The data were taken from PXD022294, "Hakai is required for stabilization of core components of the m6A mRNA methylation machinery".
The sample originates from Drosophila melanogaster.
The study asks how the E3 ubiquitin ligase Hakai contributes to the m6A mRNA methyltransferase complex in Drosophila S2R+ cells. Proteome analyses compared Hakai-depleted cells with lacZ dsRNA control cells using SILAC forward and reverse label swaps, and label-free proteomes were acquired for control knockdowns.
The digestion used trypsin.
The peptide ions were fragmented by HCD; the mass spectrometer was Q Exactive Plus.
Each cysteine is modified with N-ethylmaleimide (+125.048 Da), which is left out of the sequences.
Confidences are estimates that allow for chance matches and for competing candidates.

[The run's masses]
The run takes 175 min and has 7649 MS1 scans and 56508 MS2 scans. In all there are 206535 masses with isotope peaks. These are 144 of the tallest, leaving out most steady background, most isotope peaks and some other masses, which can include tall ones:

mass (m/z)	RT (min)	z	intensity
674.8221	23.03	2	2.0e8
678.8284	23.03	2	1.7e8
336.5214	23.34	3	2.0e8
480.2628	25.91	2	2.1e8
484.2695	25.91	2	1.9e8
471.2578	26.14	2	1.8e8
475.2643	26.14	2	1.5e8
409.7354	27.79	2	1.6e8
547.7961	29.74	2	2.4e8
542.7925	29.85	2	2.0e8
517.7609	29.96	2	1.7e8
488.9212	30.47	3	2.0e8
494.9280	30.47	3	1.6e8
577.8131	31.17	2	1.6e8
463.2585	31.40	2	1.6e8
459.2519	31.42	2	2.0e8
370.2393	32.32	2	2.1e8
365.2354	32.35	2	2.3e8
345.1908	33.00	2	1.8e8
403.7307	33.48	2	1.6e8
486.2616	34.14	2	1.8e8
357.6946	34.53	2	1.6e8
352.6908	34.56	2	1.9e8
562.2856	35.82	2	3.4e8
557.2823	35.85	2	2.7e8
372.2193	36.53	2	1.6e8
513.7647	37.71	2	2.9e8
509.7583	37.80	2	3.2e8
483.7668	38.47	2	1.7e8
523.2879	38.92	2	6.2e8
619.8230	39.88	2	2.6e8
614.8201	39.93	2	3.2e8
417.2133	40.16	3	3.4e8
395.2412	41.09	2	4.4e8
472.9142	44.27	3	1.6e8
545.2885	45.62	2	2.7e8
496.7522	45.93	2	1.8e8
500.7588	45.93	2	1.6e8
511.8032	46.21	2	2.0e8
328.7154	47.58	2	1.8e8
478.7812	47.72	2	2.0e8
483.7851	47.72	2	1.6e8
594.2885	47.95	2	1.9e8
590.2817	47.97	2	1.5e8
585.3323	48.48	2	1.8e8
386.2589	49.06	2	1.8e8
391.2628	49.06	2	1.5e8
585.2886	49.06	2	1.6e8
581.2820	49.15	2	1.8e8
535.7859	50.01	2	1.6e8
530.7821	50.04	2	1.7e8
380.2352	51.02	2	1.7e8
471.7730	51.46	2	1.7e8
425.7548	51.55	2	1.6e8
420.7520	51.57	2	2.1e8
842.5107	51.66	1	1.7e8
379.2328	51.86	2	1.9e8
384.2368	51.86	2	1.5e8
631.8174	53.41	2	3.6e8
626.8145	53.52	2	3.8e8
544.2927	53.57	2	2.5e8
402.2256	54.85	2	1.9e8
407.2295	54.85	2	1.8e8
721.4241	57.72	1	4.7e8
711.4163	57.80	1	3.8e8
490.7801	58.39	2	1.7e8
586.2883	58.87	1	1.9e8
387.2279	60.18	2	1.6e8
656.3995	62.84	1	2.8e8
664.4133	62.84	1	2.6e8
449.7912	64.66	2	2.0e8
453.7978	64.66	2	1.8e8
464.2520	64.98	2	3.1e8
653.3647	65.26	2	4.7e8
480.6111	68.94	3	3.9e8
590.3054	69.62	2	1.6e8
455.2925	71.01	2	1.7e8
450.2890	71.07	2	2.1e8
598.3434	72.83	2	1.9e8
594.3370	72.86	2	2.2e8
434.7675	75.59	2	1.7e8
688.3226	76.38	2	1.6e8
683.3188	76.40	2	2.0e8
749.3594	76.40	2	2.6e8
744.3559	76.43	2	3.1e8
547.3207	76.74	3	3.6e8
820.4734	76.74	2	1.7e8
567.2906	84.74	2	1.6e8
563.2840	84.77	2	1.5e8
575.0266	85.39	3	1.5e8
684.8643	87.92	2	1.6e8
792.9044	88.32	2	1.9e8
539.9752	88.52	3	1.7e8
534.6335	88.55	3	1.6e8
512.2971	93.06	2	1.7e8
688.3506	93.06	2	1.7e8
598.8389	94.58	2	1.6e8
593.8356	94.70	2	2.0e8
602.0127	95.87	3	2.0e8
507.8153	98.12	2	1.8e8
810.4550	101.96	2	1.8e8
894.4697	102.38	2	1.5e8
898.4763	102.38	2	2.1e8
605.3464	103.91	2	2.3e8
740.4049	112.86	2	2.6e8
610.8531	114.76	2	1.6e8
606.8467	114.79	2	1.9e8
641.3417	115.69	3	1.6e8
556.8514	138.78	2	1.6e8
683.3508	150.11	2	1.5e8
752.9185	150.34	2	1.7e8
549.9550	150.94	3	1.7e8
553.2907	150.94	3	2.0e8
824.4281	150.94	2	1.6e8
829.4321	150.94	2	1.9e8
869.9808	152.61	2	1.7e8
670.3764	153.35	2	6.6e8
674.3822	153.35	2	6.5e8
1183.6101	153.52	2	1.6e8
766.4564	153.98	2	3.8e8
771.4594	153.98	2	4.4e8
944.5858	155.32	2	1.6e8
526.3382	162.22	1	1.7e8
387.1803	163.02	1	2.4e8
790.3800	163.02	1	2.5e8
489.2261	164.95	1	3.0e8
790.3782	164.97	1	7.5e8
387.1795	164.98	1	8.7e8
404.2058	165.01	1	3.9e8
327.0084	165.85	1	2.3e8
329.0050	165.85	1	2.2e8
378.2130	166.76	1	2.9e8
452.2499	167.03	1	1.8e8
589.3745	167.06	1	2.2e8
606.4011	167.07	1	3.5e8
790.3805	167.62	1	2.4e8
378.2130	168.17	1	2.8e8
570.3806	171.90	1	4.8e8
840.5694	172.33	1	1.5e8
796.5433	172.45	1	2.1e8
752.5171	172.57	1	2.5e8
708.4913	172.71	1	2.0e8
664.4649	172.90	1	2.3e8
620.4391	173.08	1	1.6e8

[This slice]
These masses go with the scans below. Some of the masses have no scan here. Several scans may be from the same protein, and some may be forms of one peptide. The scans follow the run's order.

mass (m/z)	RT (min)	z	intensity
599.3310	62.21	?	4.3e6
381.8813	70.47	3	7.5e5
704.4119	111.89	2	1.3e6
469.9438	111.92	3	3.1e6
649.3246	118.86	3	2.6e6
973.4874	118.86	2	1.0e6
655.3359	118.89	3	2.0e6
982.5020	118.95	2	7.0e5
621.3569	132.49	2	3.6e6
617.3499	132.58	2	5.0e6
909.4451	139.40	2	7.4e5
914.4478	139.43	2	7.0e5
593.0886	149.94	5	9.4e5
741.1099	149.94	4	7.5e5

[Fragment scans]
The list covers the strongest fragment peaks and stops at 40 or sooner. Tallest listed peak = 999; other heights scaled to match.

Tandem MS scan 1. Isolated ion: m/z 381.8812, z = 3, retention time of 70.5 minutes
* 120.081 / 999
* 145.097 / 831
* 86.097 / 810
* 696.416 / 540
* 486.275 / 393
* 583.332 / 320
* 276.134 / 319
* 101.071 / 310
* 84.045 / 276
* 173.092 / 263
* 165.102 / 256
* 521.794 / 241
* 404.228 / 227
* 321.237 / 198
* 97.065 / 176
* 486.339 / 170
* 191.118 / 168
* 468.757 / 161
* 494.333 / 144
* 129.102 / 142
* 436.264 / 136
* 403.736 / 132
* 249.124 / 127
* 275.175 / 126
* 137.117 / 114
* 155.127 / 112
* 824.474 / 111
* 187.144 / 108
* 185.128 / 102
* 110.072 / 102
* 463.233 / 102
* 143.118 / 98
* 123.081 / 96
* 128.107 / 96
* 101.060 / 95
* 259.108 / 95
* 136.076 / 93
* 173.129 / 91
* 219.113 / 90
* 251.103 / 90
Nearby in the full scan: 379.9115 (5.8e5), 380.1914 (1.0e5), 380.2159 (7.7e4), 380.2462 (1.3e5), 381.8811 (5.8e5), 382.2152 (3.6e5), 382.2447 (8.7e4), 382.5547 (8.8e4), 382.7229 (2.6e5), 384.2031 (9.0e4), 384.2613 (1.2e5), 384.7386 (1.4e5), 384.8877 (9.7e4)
Peptide call: TAFQLFDR[Label:13C(6)15N(4)]K[Label:13C(6)15N(2)] - 0.99
Fragment ions:
  84.045 imm. Q-NH3
  86.097 imm. L/I
  101.071 imm. Q
  120.081 imm. F
  137.117 y1-H2O
  145.097 a2
  155.127 y1
  173.092 b2
  191.118 int AF-CO
  219.113 int AF
  276.134 int FQ
  321.237 y2
  403.736 y6-H2O++
  404.228 y6-NH3++
  436.264 y3
  486.275 y7++
  521.794 y8++
  583.332 y4
  696.416 y5
  824.474 y6

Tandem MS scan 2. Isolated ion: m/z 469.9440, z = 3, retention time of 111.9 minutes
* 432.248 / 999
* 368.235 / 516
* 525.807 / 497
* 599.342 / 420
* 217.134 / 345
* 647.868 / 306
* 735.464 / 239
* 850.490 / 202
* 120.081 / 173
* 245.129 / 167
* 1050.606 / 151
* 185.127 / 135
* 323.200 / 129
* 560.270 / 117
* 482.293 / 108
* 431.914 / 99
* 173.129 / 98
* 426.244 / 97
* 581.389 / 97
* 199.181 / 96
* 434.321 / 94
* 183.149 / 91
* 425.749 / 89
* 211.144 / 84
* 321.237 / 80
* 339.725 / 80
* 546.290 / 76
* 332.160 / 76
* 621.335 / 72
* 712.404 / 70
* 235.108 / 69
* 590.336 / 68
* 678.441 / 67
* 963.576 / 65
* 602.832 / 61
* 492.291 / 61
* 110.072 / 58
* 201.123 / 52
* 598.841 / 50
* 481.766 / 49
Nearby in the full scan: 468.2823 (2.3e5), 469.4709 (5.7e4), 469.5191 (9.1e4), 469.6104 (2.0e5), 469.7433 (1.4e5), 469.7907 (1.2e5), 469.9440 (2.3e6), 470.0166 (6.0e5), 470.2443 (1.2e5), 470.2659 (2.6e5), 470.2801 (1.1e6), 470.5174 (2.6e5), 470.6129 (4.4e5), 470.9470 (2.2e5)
Peptide call: IPFSLDGPFIK[Label:13C(6)15N(2)]R[Label:13C(6)15N(4)] - 0.99
Fragment ions:
  120.081 imm. F
  173.129 int SL-CO
  183.149 a2
  185.127 y1
  201.123 int SL
  211.144 b2
  217.134 int PF-CO
  235.108 int FS
  245.129 int PF
  321.237 y2
  332.160 int PFS
  339.725 y5++
  368.235 y6++
  425.749 y7++
  432.248 y11+++
  434.321 y3
  482.293 y8++
  525.807 y9++
  560.270 int PFSLD
  581.389 y4
  590.336 y10-H2O++
  599.342 y10++
  647.868 y11++
  678.441 y5
  735.464 y6
  850.490 y7
  963.576 y8
  1050.606 y9

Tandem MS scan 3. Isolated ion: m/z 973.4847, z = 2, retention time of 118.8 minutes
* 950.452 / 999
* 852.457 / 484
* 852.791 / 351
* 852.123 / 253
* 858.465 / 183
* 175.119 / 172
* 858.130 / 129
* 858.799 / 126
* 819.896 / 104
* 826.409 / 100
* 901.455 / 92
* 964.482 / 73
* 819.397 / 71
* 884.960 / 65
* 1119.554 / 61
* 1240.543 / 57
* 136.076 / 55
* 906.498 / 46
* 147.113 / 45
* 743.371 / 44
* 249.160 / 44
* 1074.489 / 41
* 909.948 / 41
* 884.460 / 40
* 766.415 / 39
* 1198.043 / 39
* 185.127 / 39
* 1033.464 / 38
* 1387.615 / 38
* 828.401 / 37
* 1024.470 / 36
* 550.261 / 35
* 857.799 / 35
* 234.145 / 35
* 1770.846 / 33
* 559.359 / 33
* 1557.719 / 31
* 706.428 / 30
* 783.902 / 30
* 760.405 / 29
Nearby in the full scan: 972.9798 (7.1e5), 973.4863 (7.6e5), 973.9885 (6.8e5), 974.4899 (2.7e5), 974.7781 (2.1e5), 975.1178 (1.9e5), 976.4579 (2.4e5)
Peptide call: KFLGLFSESAFNDESVR - 0.90
Fragment ions:
  175.119 y1
  559.359 b5
  706.428 b6
  964.482 prec-H2O++
  1024.470 y9
  1240.543 y11
  1387.615 y12
  1557.719 y14

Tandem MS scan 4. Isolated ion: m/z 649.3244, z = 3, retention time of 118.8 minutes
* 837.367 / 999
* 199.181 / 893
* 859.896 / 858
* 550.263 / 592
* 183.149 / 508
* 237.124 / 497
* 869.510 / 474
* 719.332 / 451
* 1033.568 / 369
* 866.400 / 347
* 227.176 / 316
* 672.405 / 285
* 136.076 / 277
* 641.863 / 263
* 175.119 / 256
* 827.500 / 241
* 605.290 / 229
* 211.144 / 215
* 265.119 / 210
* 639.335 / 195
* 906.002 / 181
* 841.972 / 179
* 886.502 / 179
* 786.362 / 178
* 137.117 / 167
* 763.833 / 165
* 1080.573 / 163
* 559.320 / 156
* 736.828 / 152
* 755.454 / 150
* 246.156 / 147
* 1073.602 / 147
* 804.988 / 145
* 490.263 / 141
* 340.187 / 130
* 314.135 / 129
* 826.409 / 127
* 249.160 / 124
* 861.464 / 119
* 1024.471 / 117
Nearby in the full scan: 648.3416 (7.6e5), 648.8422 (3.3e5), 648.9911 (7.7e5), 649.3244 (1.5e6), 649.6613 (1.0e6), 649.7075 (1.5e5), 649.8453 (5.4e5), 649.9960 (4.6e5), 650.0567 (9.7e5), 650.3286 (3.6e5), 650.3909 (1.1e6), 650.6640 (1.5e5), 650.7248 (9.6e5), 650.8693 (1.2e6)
Peptide call: KFLGLFSESAFNDESVR - 0.90
Fragment ions:
  175.119 y1
  237.124 y4-NH3++
  490.263 y4
  605.290 y5
  719.332 y6
  866.400 y7
  1024.471 y9
  1080.573 b10

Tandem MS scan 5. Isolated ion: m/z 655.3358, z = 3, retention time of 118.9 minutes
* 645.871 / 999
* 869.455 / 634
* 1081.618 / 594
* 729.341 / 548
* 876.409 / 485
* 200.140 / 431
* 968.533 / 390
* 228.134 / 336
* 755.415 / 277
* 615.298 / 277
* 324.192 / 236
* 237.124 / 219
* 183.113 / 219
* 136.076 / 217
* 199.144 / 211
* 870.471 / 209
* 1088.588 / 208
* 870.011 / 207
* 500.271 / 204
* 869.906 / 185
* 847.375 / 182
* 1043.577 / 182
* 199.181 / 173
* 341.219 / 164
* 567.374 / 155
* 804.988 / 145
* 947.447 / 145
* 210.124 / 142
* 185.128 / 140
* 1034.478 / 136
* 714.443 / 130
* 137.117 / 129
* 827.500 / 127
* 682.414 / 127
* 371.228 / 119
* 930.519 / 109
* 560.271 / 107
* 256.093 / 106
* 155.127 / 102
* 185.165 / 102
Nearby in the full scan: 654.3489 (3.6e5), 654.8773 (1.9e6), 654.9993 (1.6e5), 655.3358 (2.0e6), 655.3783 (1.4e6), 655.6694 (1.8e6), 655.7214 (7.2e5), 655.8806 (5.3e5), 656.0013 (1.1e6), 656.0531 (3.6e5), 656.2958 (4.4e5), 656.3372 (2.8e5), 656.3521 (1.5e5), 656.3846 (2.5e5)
Peptide call: K[Label:13C(6)15N(2)]FLGLFSESAFNDESVR[Label:13C(6)15N(4)] - 0.99
Fragment ions:
  185.128 y1
  371.228 y3
  500.271 y4
  567.374 b5
  615.298 y5
  714.443 b6
  729.341 y6
  876.409 y7
  930.519 b8
  947.447 y8
  1034.478 y9
  1088.588 b10

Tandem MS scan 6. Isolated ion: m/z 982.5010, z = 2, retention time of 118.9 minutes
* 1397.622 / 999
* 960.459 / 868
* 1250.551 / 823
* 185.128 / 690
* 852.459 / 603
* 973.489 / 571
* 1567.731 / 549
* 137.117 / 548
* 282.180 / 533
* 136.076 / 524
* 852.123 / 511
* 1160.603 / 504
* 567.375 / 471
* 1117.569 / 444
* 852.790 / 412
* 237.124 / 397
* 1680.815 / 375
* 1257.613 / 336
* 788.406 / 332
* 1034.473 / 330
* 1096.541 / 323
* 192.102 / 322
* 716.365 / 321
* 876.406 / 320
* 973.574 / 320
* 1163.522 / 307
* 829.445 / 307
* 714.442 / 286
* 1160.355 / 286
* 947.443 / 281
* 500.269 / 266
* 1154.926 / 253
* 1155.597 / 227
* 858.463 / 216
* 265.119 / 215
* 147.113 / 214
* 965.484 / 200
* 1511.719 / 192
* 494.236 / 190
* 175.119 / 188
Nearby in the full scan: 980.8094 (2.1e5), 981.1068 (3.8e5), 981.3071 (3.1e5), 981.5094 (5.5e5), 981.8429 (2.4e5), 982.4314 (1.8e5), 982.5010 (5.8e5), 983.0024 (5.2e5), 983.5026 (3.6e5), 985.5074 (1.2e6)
The same neutral mass as scan 5, in a different charge state and at about the same time. Shared peaks include that scan's b5, b6, y1, y4, y7, y8 and y9.
Peptide call: K[Label:13C(6)15N(2)]FLGLFSESAFNDESVR[Label:13C(6)15N(4)] - 0.99
Fragment ions:
  185.128 y1
  500.269 y4
  567.375 b5
  714.442 b6
  876.406 y7
  947.443 y8
  973.489 prec-H2O++
  1034.473 y9
  1163.522 y10
  1250.551 y11
  1397.622 y12
  1567.731 y14
  1680.815 b15

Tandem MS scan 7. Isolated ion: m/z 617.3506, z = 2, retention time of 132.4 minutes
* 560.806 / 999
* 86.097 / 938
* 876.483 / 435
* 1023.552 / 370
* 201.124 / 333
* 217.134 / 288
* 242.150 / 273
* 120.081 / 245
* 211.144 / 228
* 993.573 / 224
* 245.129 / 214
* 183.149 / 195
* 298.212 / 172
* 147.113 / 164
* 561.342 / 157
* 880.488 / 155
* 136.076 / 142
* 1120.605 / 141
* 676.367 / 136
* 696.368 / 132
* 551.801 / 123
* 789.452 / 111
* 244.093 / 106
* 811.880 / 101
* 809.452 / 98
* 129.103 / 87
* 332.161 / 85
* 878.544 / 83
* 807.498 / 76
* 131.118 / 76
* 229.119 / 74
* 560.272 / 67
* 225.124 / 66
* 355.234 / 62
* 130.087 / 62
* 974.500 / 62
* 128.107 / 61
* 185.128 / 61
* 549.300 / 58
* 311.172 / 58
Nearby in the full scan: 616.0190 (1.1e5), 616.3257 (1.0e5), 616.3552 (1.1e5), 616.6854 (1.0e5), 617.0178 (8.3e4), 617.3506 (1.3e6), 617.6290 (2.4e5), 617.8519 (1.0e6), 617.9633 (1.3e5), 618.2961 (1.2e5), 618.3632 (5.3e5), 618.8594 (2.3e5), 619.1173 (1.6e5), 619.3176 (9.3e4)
Compared with scan 2, this peptide measures about 174.12 Da lighter. Recurring here: scan 2's b2. Moved by the same mass: scan 2's y2 to 147.113 (y1 here), y6 to 561.342 (y5 here), y7 to 676.367 (y6 here), y8 to 789.452 (y7 here), y9 to 876.483 (y8 here).
Peptide call: IPFSLDGPFIK - 0.99
Fragment ions:
  86.097 imm. L/I
  120.081 imm. F
  129.103 y1-H2O
  130.087 y1-NH3
  147.113 y1
  183.149 a2
  201.124 int SL
  211.144 b2
  217.134 int PF-CO
  229.119 int LD
  245.129 int PF
  332.161 int PFS
  551.801 y10-H2O++
  560.272 int PFSLD
  560.806 y10++
  561.342 y5
  676.367 y6
  789.452 y7
  876.483 y8
  974.500 b9
  1023.552 y9
  1120.605 y10
Probable co-eluting peptide: LQLALFSSLSR [z=2] - b2 242.150, b3 355.234, y5 549.300, y6 696.368, y7 809.452, y8 880.488, y9 993.573

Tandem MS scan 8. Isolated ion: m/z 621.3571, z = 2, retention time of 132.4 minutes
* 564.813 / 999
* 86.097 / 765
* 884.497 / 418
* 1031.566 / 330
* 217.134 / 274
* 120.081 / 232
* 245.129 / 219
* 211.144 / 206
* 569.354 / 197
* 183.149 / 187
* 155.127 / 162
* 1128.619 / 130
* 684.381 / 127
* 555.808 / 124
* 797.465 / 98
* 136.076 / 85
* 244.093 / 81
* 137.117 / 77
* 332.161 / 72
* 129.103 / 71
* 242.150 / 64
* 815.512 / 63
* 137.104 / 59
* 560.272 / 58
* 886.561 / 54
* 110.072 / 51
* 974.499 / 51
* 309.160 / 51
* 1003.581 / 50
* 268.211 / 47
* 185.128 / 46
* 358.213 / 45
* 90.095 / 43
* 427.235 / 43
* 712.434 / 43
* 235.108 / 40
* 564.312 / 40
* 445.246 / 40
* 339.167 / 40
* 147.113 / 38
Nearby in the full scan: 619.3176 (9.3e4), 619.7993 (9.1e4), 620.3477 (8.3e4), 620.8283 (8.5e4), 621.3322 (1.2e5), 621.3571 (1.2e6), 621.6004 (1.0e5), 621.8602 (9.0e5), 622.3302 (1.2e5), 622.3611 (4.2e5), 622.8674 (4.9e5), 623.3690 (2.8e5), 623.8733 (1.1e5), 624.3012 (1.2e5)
Against scan 7, the neutral mass is about 8.01 Da heavier. The peaks in common include that scan's b2 and b9. Shifted by that mass: scan 7's y1 to 155.127, y5 to 569.354, y6 to 684.381, y7 to 797.465, y8 to 884.497.
Peptide call: IPFSLDGPFIK[Label:13C(6)15N(2)] - 0.99
Fragment ions:
  86.097 imm. L/I
  120.081 imm. F
  137.117 y1-H2O
  155.127 y1
  183.149 a2
  211.144 b2
  217.134 int PF-CO
  235.108 int FS
  245.129 int PF
  268.211 y2
  332.161 int PFS
  358.213 b3
  427.235 b4-H2O
  445.246 b4
  555.808 y10-H2O++
  560.272 int PFSLD
  564.813 y10++
  569.354 y5
  684.381 y6
  797.465 y7
  884.497 y8
  974.499 b9
  1031.566 y9
  1128.619 y10

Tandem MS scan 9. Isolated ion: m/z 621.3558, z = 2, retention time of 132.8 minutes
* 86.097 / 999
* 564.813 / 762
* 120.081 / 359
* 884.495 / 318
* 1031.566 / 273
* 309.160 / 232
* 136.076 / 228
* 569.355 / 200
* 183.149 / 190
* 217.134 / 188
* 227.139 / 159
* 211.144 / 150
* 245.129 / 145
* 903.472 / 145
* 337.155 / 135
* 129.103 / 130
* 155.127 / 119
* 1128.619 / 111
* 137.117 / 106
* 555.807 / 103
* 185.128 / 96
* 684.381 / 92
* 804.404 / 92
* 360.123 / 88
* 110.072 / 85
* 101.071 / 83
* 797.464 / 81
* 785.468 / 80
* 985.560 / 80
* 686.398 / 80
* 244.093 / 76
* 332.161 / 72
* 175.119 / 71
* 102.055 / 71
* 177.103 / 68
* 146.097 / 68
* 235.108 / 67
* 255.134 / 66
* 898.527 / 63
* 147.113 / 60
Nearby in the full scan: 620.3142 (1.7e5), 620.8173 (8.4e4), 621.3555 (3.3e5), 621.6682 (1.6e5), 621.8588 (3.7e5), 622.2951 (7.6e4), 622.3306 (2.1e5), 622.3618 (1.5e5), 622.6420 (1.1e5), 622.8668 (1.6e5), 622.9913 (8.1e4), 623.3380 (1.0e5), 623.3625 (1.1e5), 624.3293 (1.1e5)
Same precursor as scan 8 and at about the same time. Shared peaks include scan 8's y1, y5, y6, y7, y8, y9, y10 and y10++.
Peptide call: IPFSLDGPFIK[Label:13C(6)15N(2)] - 0.99
Fragment ions:
  86.097 imm. L/I
  120.081 imm. F
  137.117 y1-H2O
  155.127 y1
  183.149 a2
  211.144 b2
  217.134 int PF-CO
  235.108 int FS
  245.129 int PF
  332.161 int PFS
  555.807 y10-H2O++
  564.813 y10++
  569.355 y5
  684.381 y6
  797.464 y7
  884.495 y8
  1031.566 y9
  1128.619 y10

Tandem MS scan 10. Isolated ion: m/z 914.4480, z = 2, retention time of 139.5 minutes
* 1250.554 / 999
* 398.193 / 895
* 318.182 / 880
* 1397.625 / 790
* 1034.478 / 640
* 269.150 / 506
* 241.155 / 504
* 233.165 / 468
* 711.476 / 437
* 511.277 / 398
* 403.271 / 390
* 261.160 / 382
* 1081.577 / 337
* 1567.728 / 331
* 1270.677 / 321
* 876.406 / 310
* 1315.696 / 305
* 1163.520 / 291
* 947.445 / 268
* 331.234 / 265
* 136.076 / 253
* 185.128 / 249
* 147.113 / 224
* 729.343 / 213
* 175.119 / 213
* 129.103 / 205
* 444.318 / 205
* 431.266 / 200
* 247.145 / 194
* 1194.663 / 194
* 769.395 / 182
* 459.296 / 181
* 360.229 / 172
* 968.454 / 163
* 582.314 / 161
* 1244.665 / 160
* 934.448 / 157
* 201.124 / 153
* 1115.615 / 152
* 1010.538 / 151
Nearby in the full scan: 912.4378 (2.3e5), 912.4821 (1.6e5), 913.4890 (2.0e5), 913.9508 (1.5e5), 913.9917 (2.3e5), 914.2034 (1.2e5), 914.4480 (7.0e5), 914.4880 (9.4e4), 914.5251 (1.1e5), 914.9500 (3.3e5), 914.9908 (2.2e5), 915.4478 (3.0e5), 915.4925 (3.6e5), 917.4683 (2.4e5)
Against scan 5, this peptide measures about 136.10 Da lighter. Shared peaks include that scan's y1, y6, y7, y8 and y9. Shifted by that mass: that scan's b5 to 431.266 (b4 here).
Peptide call: FLGLFSESAFNDESVR[Label:13C(6)15N(4)] - 0.99
Fragment ions:
  185.128 y1
  233.165 a2
  261.160 b2
  318.182 b3
  403.271 a4
  431.266 b4
  729.343 y6
  876.406 y7
  947.445 y8
  1034.478 y9
  1163.520 y10
  1250.554 y11
  1397.625 y12
  1567.728 y14

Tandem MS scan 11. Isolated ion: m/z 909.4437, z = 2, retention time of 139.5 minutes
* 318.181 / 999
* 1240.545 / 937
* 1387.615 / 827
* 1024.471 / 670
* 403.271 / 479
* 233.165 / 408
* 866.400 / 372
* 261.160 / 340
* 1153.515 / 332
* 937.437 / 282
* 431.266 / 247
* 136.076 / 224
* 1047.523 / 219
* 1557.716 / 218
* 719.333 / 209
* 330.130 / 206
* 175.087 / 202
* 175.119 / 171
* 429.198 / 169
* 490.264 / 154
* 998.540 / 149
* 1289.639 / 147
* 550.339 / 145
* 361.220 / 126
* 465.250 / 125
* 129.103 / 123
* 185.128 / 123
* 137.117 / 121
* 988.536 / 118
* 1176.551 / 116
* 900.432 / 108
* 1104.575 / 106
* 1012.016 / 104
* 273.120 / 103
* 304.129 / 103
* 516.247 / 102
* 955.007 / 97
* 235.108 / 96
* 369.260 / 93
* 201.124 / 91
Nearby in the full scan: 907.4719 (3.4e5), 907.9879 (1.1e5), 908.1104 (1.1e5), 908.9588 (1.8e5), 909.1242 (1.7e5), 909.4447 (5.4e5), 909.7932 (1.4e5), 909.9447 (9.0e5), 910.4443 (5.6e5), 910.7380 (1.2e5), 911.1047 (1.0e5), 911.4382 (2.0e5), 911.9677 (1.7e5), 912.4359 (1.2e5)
Against scan 10, this peptide measures about 10.01 Da lighter. The peaks in common include that scan's b2, b3 and b4. Moved by the same mass: that scan's y1 to 175.119, y6 to 719.333, y7 to 866.400, y8 to 937.437, y9 to 1024.471.
Peptide call: FLGLFSESAFNDESVR - 0.99
Fragment ions:
  175.119 y1
  233.165 a2
  235.108 int FS
  261.160 b2
  318.181 b3
  361.220 y3
  403.271 a4
  431.266 b4
  490.264 y4
  719.333 y6
  866.400 y7
  900.432 prec-H2O++
  937.437 y8
  1024.471 y9
  1153.515 y10
  1240.545 y11
  1387.615 y12
  1557.716 y14

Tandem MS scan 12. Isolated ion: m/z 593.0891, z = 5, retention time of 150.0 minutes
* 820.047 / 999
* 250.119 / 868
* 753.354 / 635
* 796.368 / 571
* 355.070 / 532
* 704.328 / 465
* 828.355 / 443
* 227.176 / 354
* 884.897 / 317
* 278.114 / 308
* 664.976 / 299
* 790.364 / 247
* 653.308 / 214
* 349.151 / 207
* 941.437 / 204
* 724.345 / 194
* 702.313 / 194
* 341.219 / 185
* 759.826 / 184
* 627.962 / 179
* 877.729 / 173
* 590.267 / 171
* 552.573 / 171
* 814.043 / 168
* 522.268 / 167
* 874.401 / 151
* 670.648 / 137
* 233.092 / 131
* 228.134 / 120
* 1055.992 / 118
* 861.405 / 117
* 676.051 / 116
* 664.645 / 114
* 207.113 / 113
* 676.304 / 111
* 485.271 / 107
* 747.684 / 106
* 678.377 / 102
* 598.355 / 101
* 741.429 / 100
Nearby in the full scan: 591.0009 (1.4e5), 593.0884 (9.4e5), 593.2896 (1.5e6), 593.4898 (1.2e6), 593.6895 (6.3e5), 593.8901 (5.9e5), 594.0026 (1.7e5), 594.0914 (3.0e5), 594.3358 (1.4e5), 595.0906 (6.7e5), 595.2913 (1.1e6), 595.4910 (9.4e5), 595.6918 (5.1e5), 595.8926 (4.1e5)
Peptide call: LINYAEFTQLLHDFHEEHAMEAFR - 0.99
Fragment ions:
  227.176 b2
  228.134 int IN
  250.119 int NY-CO
  278.114 int NY
  341.219 b3
  349.151 int NYA
  522.268 y4
  552.573 y13+++
  590.267 y14+++
  627.962 y15+++
  653.308 y5
  670.648 y16+++
  702.313 y11++
  704.328 y17+++
  724.345 y6
  753.354 y18+++
  759.826 y12++
  796.368 y19+++
  820.047 y20+++
  828.355 y13++
  861.405 y7
  874.401 y21+++
  884.897 y14++
  941.437 y15++
  1055.992 y17++

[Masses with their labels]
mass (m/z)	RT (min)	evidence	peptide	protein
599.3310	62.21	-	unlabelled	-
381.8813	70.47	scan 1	TAFQLFDR[Label:13C(6)15N(4)]K[Label:13C(6)15N(2)]	Aralar
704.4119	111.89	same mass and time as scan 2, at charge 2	IPFSLDGPFIK[Label:13C(6)15N(2)]R[Label:13C(6)15N(4)]	Aralar
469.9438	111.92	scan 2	IPFSLDGPFIK[Label:13C(6)15N(2)]R[Label:13C(6)15N(4)]	Aralar
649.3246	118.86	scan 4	KFLGLFSESAFNDESVR	Aralar
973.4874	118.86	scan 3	KFLGLFSESAFNDESVR	Aralar
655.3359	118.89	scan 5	K[Label:13C(6)15N(2)]FLGLFSESAFNDESVR[Label:13C(6)15N(4)]	Aralar
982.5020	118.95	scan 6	K[Label:13C(6)15N(2)]FLGLFSESAFNDESVR[Label:13C(6)15N(4)]	Aralar
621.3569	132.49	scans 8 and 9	IPFSLDGPFIK[Label:13C(6)15N(2)]	Aralar
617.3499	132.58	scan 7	IPFSLDGPFIK	Aralar
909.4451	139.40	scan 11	FLGLFSESAFNDESVR	Aralar
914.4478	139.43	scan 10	FLGLFSESAFNDESVR[Label:13C(6)15N(4)]	Aralar
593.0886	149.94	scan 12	LINYAEFTQLLHDFHEEHAMEAFR	Aralar
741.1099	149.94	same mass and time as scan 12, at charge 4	LINYAEFTQLLHDFHEEHAMEAFR	Aralar

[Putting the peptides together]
- Scans 1, 2, 3, 4, 5, 6, 7, 8, 9, 10, 11 and 12: 6 peptides of Electrogenic aspartate/glutamate antiporter Aralar, mitochondrial (Aralar, Q9VA73). These scans cover residues 61-77, 112-120, 143-154 and 163-186 of its 695 residues.